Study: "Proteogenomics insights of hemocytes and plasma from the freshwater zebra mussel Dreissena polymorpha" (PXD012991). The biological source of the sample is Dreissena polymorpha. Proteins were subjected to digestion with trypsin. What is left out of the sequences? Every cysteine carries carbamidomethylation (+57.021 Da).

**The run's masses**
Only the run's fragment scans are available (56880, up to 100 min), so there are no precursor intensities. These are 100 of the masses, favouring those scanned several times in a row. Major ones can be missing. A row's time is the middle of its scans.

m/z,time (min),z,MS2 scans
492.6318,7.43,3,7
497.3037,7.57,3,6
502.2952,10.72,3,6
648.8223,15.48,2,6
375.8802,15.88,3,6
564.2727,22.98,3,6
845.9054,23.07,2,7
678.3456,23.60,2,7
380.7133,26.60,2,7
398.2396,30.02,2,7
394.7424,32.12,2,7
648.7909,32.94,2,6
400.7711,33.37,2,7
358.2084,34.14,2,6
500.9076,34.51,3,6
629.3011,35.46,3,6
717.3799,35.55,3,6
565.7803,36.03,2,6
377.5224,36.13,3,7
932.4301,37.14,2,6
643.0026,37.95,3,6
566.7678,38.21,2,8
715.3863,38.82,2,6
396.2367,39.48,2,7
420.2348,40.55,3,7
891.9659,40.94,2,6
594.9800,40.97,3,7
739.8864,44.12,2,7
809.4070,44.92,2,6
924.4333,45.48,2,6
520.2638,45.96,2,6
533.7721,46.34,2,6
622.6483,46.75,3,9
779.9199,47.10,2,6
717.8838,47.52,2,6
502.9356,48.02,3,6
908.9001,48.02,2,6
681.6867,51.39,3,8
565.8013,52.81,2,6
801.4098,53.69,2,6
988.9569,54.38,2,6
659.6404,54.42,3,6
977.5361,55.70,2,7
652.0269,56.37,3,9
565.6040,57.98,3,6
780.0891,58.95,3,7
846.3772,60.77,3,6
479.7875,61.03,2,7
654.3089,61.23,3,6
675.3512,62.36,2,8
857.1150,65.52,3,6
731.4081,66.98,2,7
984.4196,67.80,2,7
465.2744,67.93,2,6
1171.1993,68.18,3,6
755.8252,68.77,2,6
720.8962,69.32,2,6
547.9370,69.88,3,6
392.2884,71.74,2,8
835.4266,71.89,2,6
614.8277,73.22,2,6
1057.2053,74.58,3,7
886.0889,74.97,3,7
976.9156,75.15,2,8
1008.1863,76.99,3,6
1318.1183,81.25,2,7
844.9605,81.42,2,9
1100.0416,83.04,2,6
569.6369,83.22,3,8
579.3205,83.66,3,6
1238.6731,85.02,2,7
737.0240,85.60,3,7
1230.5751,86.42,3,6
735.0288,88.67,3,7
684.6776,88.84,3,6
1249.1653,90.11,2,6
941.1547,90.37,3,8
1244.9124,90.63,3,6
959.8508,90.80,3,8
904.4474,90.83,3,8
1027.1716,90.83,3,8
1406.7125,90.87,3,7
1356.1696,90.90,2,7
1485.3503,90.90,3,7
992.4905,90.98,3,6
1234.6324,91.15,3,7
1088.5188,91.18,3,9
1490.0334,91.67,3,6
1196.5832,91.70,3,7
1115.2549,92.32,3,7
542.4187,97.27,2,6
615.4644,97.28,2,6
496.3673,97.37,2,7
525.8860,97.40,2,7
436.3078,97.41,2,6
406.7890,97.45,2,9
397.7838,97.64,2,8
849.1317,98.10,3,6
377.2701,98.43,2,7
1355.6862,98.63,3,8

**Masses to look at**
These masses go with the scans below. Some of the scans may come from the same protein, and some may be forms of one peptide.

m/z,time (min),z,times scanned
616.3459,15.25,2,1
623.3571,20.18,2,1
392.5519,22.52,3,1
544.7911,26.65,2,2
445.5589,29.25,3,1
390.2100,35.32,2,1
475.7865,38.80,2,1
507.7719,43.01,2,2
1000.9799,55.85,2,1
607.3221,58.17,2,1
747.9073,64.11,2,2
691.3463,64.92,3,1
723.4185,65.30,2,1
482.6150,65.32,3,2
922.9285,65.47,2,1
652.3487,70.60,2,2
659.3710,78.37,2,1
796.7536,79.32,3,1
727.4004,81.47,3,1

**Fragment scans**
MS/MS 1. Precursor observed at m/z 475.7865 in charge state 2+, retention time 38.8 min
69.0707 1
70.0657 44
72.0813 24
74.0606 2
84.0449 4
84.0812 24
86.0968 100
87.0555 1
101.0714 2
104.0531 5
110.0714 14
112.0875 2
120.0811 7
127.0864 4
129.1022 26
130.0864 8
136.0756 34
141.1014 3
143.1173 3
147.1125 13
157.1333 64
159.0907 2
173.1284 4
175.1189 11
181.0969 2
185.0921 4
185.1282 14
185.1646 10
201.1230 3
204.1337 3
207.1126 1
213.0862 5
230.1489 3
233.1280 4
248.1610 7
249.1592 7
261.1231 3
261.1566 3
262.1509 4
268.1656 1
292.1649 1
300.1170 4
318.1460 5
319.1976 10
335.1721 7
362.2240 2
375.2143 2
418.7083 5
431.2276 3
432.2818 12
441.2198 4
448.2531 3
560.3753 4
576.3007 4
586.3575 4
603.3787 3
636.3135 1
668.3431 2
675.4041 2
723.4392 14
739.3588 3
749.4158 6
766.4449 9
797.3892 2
Assigned peaks: 74.0606 (imm. T); 84.0812 (imm. K-17); 86.0968 (imm. L/I); 129.1022 (y1-18); 130.0864 (y1-17); 136.0756 (imm. Y); 147.1125 (y1); 157.1333 (a2); 185.1282 (b2); 230.1489 (y2-18); 248.1610 (y2); 319.1976 (y3); 335.1721 (internal YK(+43.01)); 375.2143 (y6-17^2+); 432.2818 (y4); 448.2531 (internal IYK(+43.01)); 586.3575 (y5-17); 603.3787 (y5); 749.4158 (y6-17); 766.4449 (y6)
Hits:
- AIYK(+43.01)IATK, 0.90

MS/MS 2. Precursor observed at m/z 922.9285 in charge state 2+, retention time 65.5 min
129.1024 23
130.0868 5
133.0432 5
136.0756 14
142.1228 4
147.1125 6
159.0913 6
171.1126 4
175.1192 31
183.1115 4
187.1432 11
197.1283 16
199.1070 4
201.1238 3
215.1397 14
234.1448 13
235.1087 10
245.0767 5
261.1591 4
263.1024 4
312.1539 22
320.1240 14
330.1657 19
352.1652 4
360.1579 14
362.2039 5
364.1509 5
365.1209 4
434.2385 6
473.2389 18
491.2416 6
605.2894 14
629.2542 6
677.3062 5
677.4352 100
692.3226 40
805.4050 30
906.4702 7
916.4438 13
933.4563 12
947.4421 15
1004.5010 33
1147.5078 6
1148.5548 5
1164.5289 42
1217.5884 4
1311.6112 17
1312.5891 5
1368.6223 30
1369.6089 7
Assigned peaks: 129.1024 (y1-18); 130.0868 (y1-17); 133.0432 (imm. C(cam)); 147.1125 (y1); 183.1115 (internal LS-18); 187.1432 (a2); 197.1283 (b2-18); 201.1238 (internal LS); 215.1397 (b2); 234.1448 (y2); 235.1087 (internal DF-28); 263.1024 (internal DF); 312.1539 (b3-18); 320.1240 (internal DFG); 330.1657 (b3); 352.1652 (internal FGF); 362.2039 (y3); 364.1509 (internal TDF); 473.2389 (y4-18); 491.2416 (y4); 605.2894 (y5); 692.3226 (y6); 805.4050 (y7); 916.4438 (y8-17); 933.4563 (y8); 1004.5010 (y9); 1147.5078 (y10-17); 1164.5289 (y10); 1311.6112 (y11); 1368.6223 (y12)
Hits:
- LTDFGFCAQLSNEQSK, 0.99

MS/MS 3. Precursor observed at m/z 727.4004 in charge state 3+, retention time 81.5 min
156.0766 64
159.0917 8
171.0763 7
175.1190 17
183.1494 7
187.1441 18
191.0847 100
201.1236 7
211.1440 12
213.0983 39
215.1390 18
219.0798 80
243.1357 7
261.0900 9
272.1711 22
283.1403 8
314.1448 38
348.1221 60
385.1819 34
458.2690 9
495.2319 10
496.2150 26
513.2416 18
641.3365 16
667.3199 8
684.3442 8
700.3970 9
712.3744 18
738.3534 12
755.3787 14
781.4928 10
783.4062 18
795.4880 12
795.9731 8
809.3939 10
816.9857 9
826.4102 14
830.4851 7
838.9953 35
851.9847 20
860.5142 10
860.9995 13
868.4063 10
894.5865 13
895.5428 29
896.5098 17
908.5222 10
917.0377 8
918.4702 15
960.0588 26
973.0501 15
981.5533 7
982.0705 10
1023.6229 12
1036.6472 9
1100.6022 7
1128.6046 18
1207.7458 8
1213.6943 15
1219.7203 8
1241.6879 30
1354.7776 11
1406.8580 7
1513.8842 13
Assigned peaks: 156.0766 (y1); 183.1494 (internal PL-28); 187.1441 (internal TL-28); 191.0847 (a2); 201.1236 (internal LS); 211.1440 (internal PL); 213.0983 (y2); 215.1390 (internal TL); 219.0798 (b2); 243.1357 (internal EL); 261.0900 (internal ME); 314.1448 (y3); 348.1221 (b3); 385.1819 (y4); 458.2690 (internal STLR); 495.2319 (y5-18); 496.2150 (y5-17); 513.2416 (y5); 667.3199 (y6-17); 684.3442 (y6); 738.3534 (y7-17); 755.3787 (y7); 809.3939 (y8-17); 816.9857 (y15^2+); 826.4102 (y8); 851.9847 (y16-17^2+); 908.5222 (y17-17^2+); 917.0377 (y17^2+); 918.4702 (b8); 973.0501 (y18-17^2+); 981.5533 (y18^2+); 1128.6046 (b10); 1213.6943 (a11); 1241.6879 (b11); 1354.7776 (b12); 1513.8842 (y14-18)
Hits:
- SMELSTLRPLILAAK(+43.01)QATGH, 0.90

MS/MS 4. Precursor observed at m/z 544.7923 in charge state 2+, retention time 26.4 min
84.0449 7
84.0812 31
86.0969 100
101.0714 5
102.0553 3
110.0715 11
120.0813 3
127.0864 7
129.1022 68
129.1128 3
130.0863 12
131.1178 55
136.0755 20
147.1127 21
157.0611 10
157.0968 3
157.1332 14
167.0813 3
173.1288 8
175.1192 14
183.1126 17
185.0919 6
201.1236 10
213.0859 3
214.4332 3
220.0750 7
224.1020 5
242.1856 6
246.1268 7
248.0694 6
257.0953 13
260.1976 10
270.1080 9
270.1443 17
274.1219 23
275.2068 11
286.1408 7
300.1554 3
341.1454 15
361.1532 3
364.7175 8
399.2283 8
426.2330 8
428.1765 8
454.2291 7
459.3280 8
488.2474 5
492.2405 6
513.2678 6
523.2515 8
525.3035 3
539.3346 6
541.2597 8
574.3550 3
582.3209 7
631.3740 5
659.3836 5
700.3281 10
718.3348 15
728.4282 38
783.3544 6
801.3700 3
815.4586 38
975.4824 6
Assigned peaks: 84.0812 (imm. K-17); 86.0969 (imm. L/I); 129.1022 (y1-18); 130.0863 (y1-17); 147.1127 (y1); 246.1268 (a2); 270.1080 (internal PGD); 274.1219 (b2); 275.2068 (y2); 300.1554 (internal DAL); 341.1454 (internal PGDA); 361.1532 (b3); 364.7175 (y7^2+); 399.2283 (y8-18^2+); 454.2291 (internal PGDAL); 459.3280 (y4); 488.2474 (y9^2+); 574.3550 (y5); 582.3209 (internal PGDALK); 631.3740 (y6); 728.4282 (y7); 815.4586 (y8); 975.4824 (y9)
Hits:
- LCSPGDALKK, 0.99

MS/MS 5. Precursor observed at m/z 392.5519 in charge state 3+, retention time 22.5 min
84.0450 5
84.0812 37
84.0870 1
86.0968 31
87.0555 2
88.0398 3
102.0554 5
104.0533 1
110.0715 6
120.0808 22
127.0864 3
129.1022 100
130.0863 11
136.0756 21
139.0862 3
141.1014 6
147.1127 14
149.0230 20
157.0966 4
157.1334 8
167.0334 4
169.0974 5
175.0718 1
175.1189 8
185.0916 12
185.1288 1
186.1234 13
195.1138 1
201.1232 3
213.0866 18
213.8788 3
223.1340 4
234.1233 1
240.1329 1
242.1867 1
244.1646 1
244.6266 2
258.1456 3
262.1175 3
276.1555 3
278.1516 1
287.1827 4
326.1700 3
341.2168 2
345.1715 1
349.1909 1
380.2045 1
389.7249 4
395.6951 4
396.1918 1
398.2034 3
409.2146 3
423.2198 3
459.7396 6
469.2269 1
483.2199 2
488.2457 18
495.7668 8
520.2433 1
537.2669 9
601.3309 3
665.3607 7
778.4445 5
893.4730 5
Assigned peaks: 84.0450 (imm. E-18); 84.0812 (imm. K-17); 86.0968 (imm. L/I); 87.0555 (imm. N); 88.0398 (imm. D); 102.0554 (imm. E); 120.0808 (imm. F); 129.1022 (y1-18); 130.0863 (y1-17); 147.1127 (y1); 169.0974 (b2-17); 186.1234 (b2); 258.1456 (y2-18); 276.1555 (y2); 326.1700 (internal PDI); 389.7249 (y6^2+); 398.2034 (b4); 423.2198 (y3); 495.7668 (y8^2+); 520.2433 (y4-17); 537.2669 (y4); 665.3607 (y5); 778.4445 (y6); 893.4730 (y7)
Hits:
- GKPDIKNFEK, 0.99

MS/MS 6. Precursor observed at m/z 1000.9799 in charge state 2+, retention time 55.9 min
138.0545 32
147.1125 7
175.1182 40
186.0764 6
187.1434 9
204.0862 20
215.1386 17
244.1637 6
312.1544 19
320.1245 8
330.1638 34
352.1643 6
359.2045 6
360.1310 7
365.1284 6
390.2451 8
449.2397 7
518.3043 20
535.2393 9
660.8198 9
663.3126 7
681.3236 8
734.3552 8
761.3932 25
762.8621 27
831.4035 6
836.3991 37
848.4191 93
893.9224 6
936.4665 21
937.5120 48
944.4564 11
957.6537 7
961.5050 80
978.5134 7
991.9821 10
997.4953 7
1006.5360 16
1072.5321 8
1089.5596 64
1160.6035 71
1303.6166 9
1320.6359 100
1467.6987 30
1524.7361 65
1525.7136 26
Against scan 2, this peptide measures about 156.10 Da heavier. Recurring here: that scan's b2 and b3. Shifted by that mass: that scan's y2 to 390.2451 (y3 here), y3 to 518.3043 (y4 here), y5 to 761.3932 (y6 here), y6 to 848.4191 (y7 here), y7 to 961.5050 (y8 here).
Assigned peaks: 175.1182 (y1); 187.1434 (a2); 215.1386 (b2); 312.1544 (b3-18); 320.1245 (internal DFG); 330.1638 (b3); 352.1643 (internal FGF); 360.1310 (internal CAQ); 365.1284 (internal GFC); 390.2451 (y3); 518.3043 (y4); 660.8198 (y11^2+); 663.3126 (b6-18); 681.3236 (b6); 734.3552 (y12^2+); 761.3932 (y6); 762.8621 (y13^2+); 831.4035 (y7-17); 836.3991 (y14^2+); 848.4191 (y7); 893.9224 (y15^2+); 961.5050 (y8); 991.9821 (p-18^2+); 1072.5321 (y9-17); 1089.5596 (y9); 1160.6035 (y10); 1303.6166 (y11-17); 1320.6359 (y11); 1467.6987 (y12); 1524.7361 (y13)
Hits:
- LTDFGFCAQLSNEQSKR, 0.99

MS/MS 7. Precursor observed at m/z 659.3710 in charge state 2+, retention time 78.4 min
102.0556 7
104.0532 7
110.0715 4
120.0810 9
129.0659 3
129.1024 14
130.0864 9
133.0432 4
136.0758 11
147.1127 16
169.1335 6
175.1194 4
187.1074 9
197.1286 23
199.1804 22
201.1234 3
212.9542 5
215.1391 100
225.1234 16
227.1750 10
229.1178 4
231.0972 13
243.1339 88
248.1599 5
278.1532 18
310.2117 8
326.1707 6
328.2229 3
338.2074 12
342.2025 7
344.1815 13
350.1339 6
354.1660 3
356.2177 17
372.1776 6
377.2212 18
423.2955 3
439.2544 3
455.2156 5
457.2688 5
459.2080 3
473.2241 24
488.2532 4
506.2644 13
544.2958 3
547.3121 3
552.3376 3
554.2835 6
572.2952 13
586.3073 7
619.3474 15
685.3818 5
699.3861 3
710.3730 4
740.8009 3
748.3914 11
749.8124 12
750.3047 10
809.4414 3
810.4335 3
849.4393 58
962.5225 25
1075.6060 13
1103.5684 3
Assigned peaks: 102.0556 (a1); 104.0532 (imm. M); 129.1024 (y1-18); 130.0864 (y1-17); 147.1127 (y1); 199.1804 (internal LL-28); 201.1234 (internal EV-28); 215.1391 (a2); 225.1234 (b2-18); 227.1750 (internal LL); 229.1178 (internal EV); 231.0972 (internal TE); 243.1339 (b2); 278.1532 (y2); 326.1707 (internal ITE-18); 328.2229 (a3); 338.2074 (b3-18); 342.2025 (internal IEV); 344.1815 (internal ITE); 354.1660 (internal EIE-18); 356.2177 (b3); 372.1776 (internal EIE); 377.2212 (y3); 457.2688 (internal LITE); 473.2241 (internal TEIE); 488.2532 (y4-18); 506.2644 (y4); 552.3376 (b5-18); 619.3474 (y5); 699.3861 (b6); 748.3914 (y6); 849.4393 (y7); 962.5225 (y8); 1075.6060 (y9)
Hits:
- ELLITEIEVMK, 0.99

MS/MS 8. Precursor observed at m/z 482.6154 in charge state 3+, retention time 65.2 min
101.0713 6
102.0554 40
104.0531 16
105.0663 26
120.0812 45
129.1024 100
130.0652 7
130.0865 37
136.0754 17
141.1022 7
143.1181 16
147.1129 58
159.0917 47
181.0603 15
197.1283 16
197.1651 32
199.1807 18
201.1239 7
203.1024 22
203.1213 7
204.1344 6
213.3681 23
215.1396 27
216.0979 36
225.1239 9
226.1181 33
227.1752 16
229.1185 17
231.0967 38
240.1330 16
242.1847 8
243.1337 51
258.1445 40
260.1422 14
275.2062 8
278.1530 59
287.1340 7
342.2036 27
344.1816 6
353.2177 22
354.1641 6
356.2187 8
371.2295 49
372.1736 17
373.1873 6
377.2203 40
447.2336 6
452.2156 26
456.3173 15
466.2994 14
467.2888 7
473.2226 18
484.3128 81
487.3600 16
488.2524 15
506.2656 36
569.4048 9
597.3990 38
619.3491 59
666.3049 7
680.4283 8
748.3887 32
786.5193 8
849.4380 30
Relative to scan 7, the neutral mass is about 128.10 Da heavier. The peaks in common include that scan's y1, y2, y3, y4, y5, y6 and y7. Shifted by that mass: scan 7's b2 to 371.2295 (b3 here), b3 to 484.3128 (b4 here).
Assigned peaks: 102.0554 (imm. E); 104.0531 (imm. M); 129.1024 (y1-18); 130.0865 (y1-17); 147.1129 (y1); 197.1283 (internal IT-18); 199.1807 (internal LL-28); 201.1239 (internal EV-28); 203.1024 (internal TE-28); 215.1396 (internal IT); 225.1239 (internal EL-18); 227.1752 (internal LL); 229.1185 (internal EV); 231.0967 (internal TE); 240.1330 (b2-18); 243.1337 (internal EL); 258.1445 (b2); 260.1422 (y2-18); 278.1530 (y2); 342.2036 (internal IEV); 344.1816 (internal ITE); 353.2177 (b3-18); 354.1641 (internal EIE-18); 356.2187 (internal ELL); 371.2295 (b3); 372.1736 (internal EIE); 377.2203 (y3); 456.3173 (a4); 466.2994 (b4-18); 467.2888 (b4-17); 473.2226 (internal TEIE); 484.3128 (b4); 488.2524 (y4-18); 506.2656 (y4); 569.4048 (a5); 597.3990 (b5); 619.3491 (y5); 680.4283 (b6-18); 748.3887 (y6); 849.4380 (y7)
Hits:
- KELLITEIEVMK, 0.99

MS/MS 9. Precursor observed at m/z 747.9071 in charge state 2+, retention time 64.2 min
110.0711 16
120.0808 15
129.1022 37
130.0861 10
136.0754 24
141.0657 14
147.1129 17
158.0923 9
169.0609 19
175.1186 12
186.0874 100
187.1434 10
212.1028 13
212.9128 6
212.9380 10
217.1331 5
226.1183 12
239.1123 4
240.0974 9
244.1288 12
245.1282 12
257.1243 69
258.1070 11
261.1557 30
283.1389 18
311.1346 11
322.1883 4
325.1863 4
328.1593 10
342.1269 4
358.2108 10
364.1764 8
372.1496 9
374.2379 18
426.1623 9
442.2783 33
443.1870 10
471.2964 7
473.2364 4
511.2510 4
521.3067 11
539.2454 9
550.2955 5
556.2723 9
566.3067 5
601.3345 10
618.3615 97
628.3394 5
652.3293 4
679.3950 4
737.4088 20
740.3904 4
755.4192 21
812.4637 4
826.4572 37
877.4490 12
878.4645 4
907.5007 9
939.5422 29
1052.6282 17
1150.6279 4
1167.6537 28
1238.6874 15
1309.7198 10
Assigned peaks: 110.0711 (imm. H); 120.0808 (imm. F); 129.1022 (y1-18); 130.0861 (y1-17); 147.1129 (y1); 158.0923 (a2); 169.0609 (b2-17); 186.0874 (b2); 217.1331 (internal PF-28); 239.1123 (b3-18); 240.0974 (b3-17); 244.1288 (y2-17); 245.1282 (internal PF); 257.1243 (b3); 258.1070 (internal AAD); 261.1557 (y2); 311.1346 (b4-17); 322.1883 (internal LAH); 328.1593 (b4); 358.2108 (internal PFL); 372.1496 (internal NAAD); 374.2379 (y3); 426.1623 (b5-17); 443.1870 (b5); 521.3067 (y4); 539.2454 (b6-17); 556.2723 (b6); 601.3345 (y5-17); 618.3615 (y5); 652.3293 (b7-17); 740.3904 (b8); 755.4192 (y6); 826.4572 (y7); 877.4490 (b9); 939.5422 (y8); 1052.6282 (y9); 1150.6279 (y10-17); 1167.6537 (y10); 1238.6874 (y11); 1309.7198 (y12)
Hits:
- ANAADLLAHPFLNK, 0.99

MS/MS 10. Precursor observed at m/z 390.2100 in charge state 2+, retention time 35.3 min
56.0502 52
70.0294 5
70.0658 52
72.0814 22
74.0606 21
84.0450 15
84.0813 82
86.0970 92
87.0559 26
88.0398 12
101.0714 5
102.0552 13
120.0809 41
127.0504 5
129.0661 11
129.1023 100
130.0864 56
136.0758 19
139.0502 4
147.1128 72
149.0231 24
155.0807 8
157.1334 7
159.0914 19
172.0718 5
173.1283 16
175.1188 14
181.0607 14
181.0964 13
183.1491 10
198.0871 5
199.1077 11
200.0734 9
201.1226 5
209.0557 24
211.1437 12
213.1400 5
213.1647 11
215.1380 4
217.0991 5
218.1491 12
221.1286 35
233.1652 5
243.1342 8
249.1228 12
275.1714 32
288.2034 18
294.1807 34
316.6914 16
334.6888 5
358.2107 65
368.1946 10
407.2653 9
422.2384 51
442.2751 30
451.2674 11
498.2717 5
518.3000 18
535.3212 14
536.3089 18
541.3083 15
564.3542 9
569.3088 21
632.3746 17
Assigned peaks: 70.0658 (imm. P); 84.0813 (imm. K-17); 86.0970 (imm. L/I); 120.0809 (imm. F); 129.1023 (y1-18); 130.0864 (y1-17); 147.1128 (y1); 181.0964 (b2-64); 201.1226 (y2-17); 217.0991 (a2); 218.1491 (y2); 275.1714 (y3); 294.1807 (b3-64); 316.6914 (y6^2+); 358.2107 (p-64^2+); 422.2384 (y4); 498.2717 (b5-64); 518.3000 (y5-17); 535.3212 (y5); 569.3088 (b6-64); 632.3746 (y6)
Hits:
- M(+15.99)PLFGAK, 0.99

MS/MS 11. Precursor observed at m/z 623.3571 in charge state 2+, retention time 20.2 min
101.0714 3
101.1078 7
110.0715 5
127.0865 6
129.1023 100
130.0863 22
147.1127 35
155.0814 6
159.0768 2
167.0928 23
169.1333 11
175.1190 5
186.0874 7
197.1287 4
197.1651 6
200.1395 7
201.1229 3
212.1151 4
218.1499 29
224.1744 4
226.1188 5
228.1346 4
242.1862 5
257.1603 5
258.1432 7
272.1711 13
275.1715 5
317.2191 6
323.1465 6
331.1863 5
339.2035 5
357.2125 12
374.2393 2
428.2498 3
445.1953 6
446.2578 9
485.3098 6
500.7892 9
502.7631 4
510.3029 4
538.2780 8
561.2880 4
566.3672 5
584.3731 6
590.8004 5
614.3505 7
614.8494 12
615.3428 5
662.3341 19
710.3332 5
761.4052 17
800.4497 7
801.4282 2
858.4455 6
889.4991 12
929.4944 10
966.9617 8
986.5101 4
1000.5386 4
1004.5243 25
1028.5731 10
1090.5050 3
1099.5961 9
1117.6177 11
Assigned peaks: no ion series assigned
Hits: none found

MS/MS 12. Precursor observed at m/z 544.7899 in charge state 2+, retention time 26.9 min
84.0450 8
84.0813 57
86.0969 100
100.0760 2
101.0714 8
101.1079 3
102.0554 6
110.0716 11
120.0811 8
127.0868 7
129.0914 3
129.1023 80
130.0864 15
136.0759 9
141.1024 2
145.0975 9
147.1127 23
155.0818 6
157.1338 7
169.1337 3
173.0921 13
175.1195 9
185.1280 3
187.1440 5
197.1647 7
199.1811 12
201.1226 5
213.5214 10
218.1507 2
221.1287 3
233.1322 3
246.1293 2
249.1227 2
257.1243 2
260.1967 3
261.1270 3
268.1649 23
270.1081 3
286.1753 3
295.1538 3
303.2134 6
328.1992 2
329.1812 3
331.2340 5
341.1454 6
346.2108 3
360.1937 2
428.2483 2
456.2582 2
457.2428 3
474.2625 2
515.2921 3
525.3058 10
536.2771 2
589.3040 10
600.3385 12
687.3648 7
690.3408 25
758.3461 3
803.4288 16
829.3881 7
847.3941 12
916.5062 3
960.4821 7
Assigned peaks: 84.0813 (imm. K-17); 86.0969 (imm. L/I); 101.1079 (a1); 129.1023 (y1-18); 130.0864 (y1-17); 147.1127 (y1); 260.1967 (y2); 270.1081 (internal PGD); 331.2340 (y3); 341.1454 (internal PGDA); 428.2483 (y4-18); 536.2771 (p-17^2+); 600.3385 (y6); 687.3648 (y7); 758.3461 (b7); 829.3881 (b8); 847.3941 (y8); 960.4821 (y9)
Hits:
- KLCSPGDALK, 0.99

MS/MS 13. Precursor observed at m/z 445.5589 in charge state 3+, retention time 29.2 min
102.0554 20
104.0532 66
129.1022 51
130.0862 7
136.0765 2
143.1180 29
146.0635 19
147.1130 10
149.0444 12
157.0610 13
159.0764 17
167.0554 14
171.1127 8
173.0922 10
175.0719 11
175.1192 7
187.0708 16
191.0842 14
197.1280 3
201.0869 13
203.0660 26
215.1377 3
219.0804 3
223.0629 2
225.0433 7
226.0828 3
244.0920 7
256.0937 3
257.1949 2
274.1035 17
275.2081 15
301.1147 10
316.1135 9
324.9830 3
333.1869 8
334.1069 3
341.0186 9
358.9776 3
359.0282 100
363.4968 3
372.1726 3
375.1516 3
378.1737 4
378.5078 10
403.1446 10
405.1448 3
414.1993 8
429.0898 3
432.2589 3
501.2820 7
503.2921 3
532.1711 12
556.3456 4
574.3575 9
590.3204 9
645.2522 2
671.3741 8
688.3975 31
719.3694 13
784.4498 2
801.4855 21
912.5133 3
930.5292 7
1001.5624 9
Assigned peaks: 102.0554 (imm. E); 104.0532 (imm. M); 129.1022 (y1-18); 130.0862 (y1-17); 147.1130 (y1); 191.0842 (a2); 219.0804 (b2); 256.0937 (internal SDA-18); 274.1035 (internal SDA); 275.2081 (y2); 301.1147 (internal NEG); 316.1135 (internal DAE); 334.1069 (b3); 403.1446 (internal SDAE); 405.1448 (b4); 414.1993 (internal INEG); 501.2820 (y9^2+); 556.3456 (y5-18); 574.3575 (y5); 671.3741 (y6-17); 688.3975 (y6); 784.4498 (y7-17); 801.4855 (y7); 912.5133 (y8-18); 930.5292 (y8); 1001.5624 (y9)
Hits:
- MSDAEINEGLKK, 0.99

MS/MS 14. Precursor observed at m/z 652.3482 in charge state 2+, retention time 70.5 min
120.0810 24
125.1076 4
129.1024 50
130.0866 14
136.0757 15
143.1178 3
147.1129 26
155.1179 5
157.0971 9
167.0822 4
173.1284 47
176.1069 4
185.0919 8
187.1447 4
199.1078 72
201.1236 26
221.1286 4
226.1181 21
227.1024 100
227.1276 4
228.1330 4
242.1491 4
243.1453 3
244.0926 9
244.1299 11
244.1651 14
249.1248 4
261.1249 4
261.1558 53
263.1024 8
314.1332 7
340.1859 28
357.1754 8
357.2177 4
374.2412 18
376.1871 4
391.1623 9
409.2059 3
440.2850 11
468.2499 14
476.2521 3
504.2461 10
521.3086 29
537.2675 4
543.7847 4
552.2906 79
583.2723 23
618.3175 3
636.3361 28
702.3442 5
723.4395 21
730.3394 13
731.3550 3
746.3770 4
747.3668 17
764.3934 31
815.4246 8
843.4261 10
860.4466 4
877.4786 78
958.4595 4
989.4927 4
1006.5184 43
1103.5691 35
Assigned peaks: 120.0810 (imm. F); 129.1024 (y1-18); 130.0866 (y1-17); 147.1129 (y1); 157.0971 (internal SP-28); 167.0822 (internal SP-18); 173.1284 (a2); 185.0919 (internal SP); 199.1078 (internal PE-28); 201.1236 (b2); 227.1024 (internal PE); 228.1330 (internal LN); 242.1491 (internal LQ); 243.1453 (y2-18); 244.0926 (internal QD); 244.1299 (y2-17); 261.1558 (y2); 263.1024 (internal DF); 314.1332 (internal SPE); 340.1859 (internal PEL); 357.1754 (internal LQD); 357.2177 (y3-17); 374.2412 (y3); 376.1871 (internal DFL); 391.1623 (internal QDF); 409.2059 (b4-18); 504.2461 (internal LQDF); 521.3086 (y4); 552.2906 (y9^2+); 583.2723 (internal PELQD); 636.3361 (y5); 730.3394 (internal PELQDF); 746.3770 (y6-18); 747.3668 (y6-17); 764.3934 (y6); 860.4466 (y7-17); 877.4786 (y7); 989.4927 (y8-17); 1006.5184 (y8); 1103.5691 (y9)
Hits:
- LSPELQDFLNK, 0.99

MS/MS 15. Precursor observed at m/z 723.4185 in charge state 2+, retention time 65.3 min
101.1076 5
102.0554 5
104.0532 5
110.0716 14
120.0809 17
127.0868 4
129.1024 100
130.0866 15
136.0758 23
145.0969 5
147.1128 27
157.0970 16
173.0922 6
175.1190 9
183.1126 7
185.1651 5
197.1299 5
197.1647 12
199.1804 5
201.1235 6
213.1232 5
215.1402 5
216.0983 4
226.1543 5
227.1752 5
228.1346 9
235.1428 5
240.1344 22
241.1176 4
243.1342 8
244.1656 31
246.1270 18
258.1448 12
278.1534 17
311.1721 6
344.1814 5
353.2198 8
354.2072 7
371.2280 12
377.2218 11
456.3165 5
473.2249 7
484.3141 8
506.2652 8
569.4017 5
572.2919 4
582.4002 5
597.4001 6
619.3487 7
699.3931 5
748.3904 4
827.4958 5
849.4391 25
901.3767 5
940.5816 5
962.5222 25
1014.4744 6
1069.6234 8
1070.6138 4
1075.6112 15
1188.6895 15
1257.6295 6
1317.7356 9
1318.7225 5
The same neutral mass as scan 8, in a different charge state and at about the same time. The peaks in common include scan 8's b5, y1, y2, y3, y4, y5, y6 and y7.
Assigned peaks: 101.1076 (a1); 102.0554 (imm. E); 104.0532 (imm. M); 129.1024 (y1-18); 130.0866 (y1-17); 147.1128 (y1); 197.1299 (internal IT-18); 199.1804 (internal LL-28); 215.1402 (internal IT); 227.1752 (internal LL); 240.1344 (b2-18); 241.1176 (b2-17); 243.1342 (internal EL); 258.1448 (b2); 278.1534 (y2); 344.1814 (internal ITE); 353.2198 (b3-18); 371.2280 (b3); 377.2218 (y3); 456.3165 (a4); 473.2249 (internal TEIE); 484.3141 (b4); 506.2652 (y4); 569.4017 (a5); 597.4001 (b5); 619.3487 (y5); 748.3904 (y6); 827.4958 (b7); 849.4391 (y7); 962.5222 (y8); 1069.6234 (b9); 1075.6112 (y9); 1188.6895 (y10); 1317.7356 (y11)
Hits:
- KELLITEIEVMK, 0.99

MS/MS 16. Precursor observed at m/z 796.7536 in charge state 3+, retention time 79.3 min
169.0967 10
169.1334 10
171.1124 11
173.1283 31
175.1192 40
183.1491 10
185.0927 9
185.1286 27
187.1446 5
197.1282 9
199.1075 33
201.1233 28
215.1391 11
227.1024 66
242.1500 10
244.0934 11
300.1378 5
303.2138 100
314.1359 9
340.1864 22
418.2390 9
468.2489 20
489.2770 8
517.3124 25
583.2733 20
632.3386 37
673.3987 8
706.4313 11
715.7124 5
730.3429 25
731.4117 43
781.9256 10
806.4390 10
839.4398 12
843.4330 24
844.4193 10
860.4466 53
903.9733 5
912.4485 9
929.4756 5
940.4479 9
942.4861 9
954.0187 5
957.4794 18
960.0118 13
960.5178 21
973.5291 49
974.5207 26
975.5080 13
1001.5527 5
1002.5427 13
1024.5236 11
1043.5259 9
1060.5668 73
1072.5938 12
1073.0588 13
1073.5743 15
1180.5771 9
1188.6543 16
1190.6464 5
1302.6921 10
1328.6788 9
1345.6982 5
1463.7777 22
Assigned peaks: 173.1283 (internal SL-28); 175.1192 (y1); 185.0927 (internal SP); 199.1075 (internal PE-28); 201.1233 (internal SL); 227.1024 (internal PE); 242.1500 (internal LQ); 244.0934 (internal QD); 303.2138 (y2); 314.1359 (internal SPE); 340.1864 (internal PEL); 418.2390 (y3); 517.3124 (y4); 583.2733 (internal PELQD); 632.3386 (y5); 715.7124 (y18^3+); 730.3429 (internal PELQDF); 731.4117 (y6); 781.9256 (y13^2+); 839.4398 (y14^2+); 843.4330 (y7-17); 860.4466 (y7); 960.0118 (y16^2+); 960.5178 (y16^2+ M+1); 973.5291 (y8); 1024.5236 (y17^2+); 1043.5259 (b18^2+); 1060.5668 (y9); 1073.0588 (y18^2+); 1188.6543 (y10); 1302.6921 (y11); 1328.6788 (b11)
Hits:
- (+43.01)-LSPELQDFLNKSLEVDVDKR, 0.75

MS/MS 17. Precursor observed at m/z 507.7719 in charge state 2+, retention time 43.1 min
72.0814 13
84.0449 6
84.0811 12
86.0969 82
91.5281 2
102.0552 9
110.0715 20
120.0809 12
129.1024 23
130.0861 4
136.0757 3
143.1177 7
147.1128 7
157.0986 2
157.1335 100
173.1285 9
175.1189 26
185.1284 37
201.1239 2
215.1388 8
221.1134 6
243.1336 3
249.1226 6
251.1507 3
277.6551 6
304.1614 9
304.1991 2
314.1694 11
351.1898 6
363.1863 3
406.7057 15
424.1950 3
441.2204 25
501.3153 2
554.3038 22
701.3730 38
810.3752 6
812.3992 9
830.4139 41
Assigned peaks: 84.0449 (imm. E-18); 86.0969 (imm. L/I); 102.0552 (imm. E); 110.0715 (imm. H); 120.0809 (imm. F); 157.1335 (a2); 175.1189 (y1); 185.1284 (b2); 215.1388 (internal LE-28); 243.1336 (internal LE); 251.1507 (internal LH); 277.6551 (y4^2+); 304.1614 (y2); 314.1694 (b3); 351.1898 (y5^2+); 406.7057 (y6-18^2+); 424.1950 (y3-17); 441.2204 (y3); 554.3038 (y4); 701.3730 (y5); 812.3992 (y6-18); 830.4139 (y6)
Hits:
- ALEFLHER, 0.99

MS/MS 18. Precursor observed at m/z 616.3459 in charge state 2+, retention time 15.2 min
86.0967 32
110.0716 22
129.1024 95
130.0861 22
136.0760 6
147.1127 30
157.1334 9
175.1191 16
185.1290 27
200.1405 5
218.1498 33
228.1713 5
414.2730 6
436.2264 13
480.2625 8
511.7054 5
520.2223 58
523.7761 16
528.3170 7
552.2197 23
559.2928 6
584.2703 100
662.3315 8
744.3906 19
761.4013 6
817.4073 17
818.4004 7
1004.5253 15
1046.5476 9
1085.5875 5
Assigned peaks: 129.1024 (y1-18); 130.0861 (y1-17); 147.1127 (y1); 200.1405 (y2-18); 218.1498 (y2); 228.1713 (b2); 662.3315 (y6); 744.3906 (y7-17); 761.4013 (y7); 1004.5253 (y9); 1085.5875 (b10)
Hits:
- KVDKVTDEVAK, 0.99

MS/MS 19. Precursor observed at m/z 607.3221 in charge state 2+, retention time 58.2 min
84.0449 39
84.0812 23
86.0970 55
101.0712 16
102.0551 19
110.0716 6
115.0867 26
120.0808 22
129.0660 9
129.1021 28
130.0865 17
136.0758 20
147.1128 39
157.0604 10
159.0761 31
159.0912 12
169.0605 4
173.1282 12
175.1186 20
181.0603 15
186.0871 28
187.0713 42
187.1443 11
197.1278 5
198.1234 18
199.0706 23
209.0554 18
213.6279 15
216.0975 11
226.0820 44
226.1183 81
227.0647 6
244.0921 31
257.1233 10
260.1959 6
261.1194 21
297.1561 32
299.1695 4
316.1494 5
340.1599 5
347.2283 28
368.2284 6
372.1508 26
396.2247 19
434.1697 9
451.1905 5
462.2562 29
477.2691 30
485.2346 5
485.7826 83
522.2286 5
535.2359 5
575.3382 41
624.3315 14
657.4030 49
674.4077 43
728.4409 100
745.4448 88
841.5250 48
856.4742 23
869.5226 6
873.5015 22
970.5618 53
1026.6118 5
Assigned peaks: 84.0449 (imm. E-18); 84.0812 (imm. K-17); 86.0970 (imm. L/I); 101.0712 (imm. Q); 102.0551 (a1); 129.1021 (y1-18); 130.0865 (y1-17); 147.1128 (y1); 198.1234 (internal PQ-28); 216.0975 (a2); 226.0820 (b2-18); 226.1183 (internal PQ); 227.0647 (b2-17); 244.0921 (b2); 260.1959 (y2); 297.1561 (internal PQA); 299.1695 (internal QAV); 316.1494 (internal IDS); 340.1599 (internal NPQ); 347.2283 (y3); 396.2247 (internal PQAV); 451.1905 (b4-18); 462.2562 (y4); 477.2691 (y9-17^2+); 485.7826 (y9^2+); 522.2286 (b5-18); 575.3382 (y5); 624.3315 (internal PQAVID); 674.4077 (y6); 745.4448 (y7); 856.4742 (y8-17); 873.5015 (y8); 970.5618 (y9)
Hits:
- ENPQAVIDSLK, 0.99

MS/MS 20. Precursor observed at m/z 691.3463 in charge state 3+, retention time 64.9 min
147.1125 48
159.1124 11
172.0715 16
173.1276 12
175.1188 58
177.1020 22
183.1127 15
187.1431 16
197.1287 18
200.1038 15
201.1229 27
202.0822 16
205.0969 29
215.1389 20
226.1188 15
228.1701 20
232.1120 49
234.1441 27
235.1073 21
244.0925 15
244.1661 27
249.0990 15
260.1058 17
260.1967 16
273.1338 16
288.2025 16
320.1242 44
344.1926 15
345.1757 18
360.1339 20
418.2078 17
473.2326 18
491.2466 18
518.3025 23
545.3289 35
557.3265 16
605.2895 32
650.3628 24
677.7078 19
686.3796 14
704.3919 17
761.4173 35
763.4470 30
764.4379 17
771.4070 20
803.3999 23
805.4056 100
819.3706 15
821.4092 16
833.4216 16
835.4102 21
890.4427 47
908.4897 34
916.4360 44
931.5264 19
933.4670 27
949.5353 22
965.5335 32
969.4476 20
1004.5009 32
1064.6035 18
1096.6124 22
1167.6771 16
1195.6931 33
Compared with scan 2, this peptide measures about 227.17 Da heavier. Recurring here: that scan's y1, y2, y4, y5, y7, y8 and y9. Shifted by that mass: scan 2's b3 to 557.3265 (b5 here).
Assigned peaks: 147.1125 (y1); 228.1701 (b2); 234.1441 (y2); 320.1242 (internal DFG); 344.1926 (y3-18); 345.1757 (y3-17); 360.1339 (internal CAQ); 473.2326 (y4-18); 491.2466 (y4); 557.3265 (b5); 605.2895 (y5); 686.3796 (b6-18); 704.3919 (b6); 761.4173 (b7); 805.4056 (y7); 908.4897 (b8); 916.4360 (y8-17); 933.4670 (y8); 1004.5009 (y9)
Hits:
- VKLTDFGFCAQLSNEQSK, 0.90

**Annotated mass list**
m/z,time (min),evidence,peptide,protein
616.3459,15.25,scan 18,KVDKVTDEVAK,non-specific serine/threonine protein kinase (A0A9D4MPZ4)
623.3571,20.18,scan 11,unknown,-
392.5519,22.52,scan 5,GKPDIKNFEK,non-specific serine/threonine protein kinase (A0A9D4MPZ4)
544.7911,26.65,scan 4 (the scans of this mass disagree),LCSPGDALKK,non-specific serine/threonine protein kinase (A0A9D4MPZ4)
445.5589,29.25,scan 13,MSDAEINEGLKK,non-specific serine/threonine protein kinase (A0A9D4MPZ4)
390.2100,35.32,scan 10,M(+15.99)PLFGAK,non-specific serine/threonine protein kinase (A0A9D4MPZ4)
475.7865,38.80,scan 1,AIYK(+43.01)IATK,non-specific serine/threonine protein kinase (A0A9D4MPZ4)
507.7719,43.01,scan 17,ALEFLHER,non-specific serine/threonine protein kinase (A0A9D4MPZ4)
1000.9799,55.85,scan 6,LTDFGFCAQLSNEQSKR,non-specific serine/threonine protein kinase (A0A9D4MPZ4)
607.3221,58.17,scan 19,ENPQAVIDSLK,non-specific serine/threonine protein kinase (A0A9D4MPZ4)
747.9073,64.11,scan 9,ANAADLLAHPFLNK,non-specific serine/threonine protein kinase (A0A9D4MPZ4)
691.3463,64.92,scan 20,VKLTDFGFCAQLSNEQSK,non-specific serine/threonine protein kinase (A0A9D4MPZ4)
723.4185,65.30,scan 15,KELLITEIEVMK,non-specific serine/threonine protein kinase (A0A9D4MPZ4)
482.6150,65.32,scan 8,KELLITEIEVMK,non-specific serine/threonine protein kinase (A0A9D4MPZ4)
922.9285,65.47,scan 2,LTDFGFCAQLSNEQSK,non-specific serine/threonine protein kinase (A0A9D4MPZ4)
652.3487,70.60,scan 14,LSPELQDFLNK,non-specific serine/threonine protein kinase (A0A9D4MPZ4)
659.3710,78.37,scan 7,ELLITEIEVMK,non-specific serine/threonine protein kinase (A0A9D4MPZ4)
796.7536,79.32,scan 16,(+43.01)-LSPELQDFLNKSLEVDVDKR (uncertain),"non-specific serine/threonine protein kinase (A0A9D4MPZ4), if the peptide is right"
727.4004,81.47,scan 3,SMELSTLRPLILAAK(+43.01)QATGH,non-specific serine/threonine protein kinase (A0A9D4MPZ4)

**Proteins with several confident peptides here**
- Scans 1, 2, 3, 4, 5, 6, 7, 8, 9, 10, 12, 13, 14, 15, 17, 18, 19 and 20: 17 peptides of non-specific serine/threonine protein kinase (DPMN_004239, A0A9D4MPZ4). These scans cover residues 7-13, 82-92, 155-165, 188-209, 250-261, 319-326, 346-364, 415-443 and 453-486 of its 486 residues. Scan 16 may belong here too.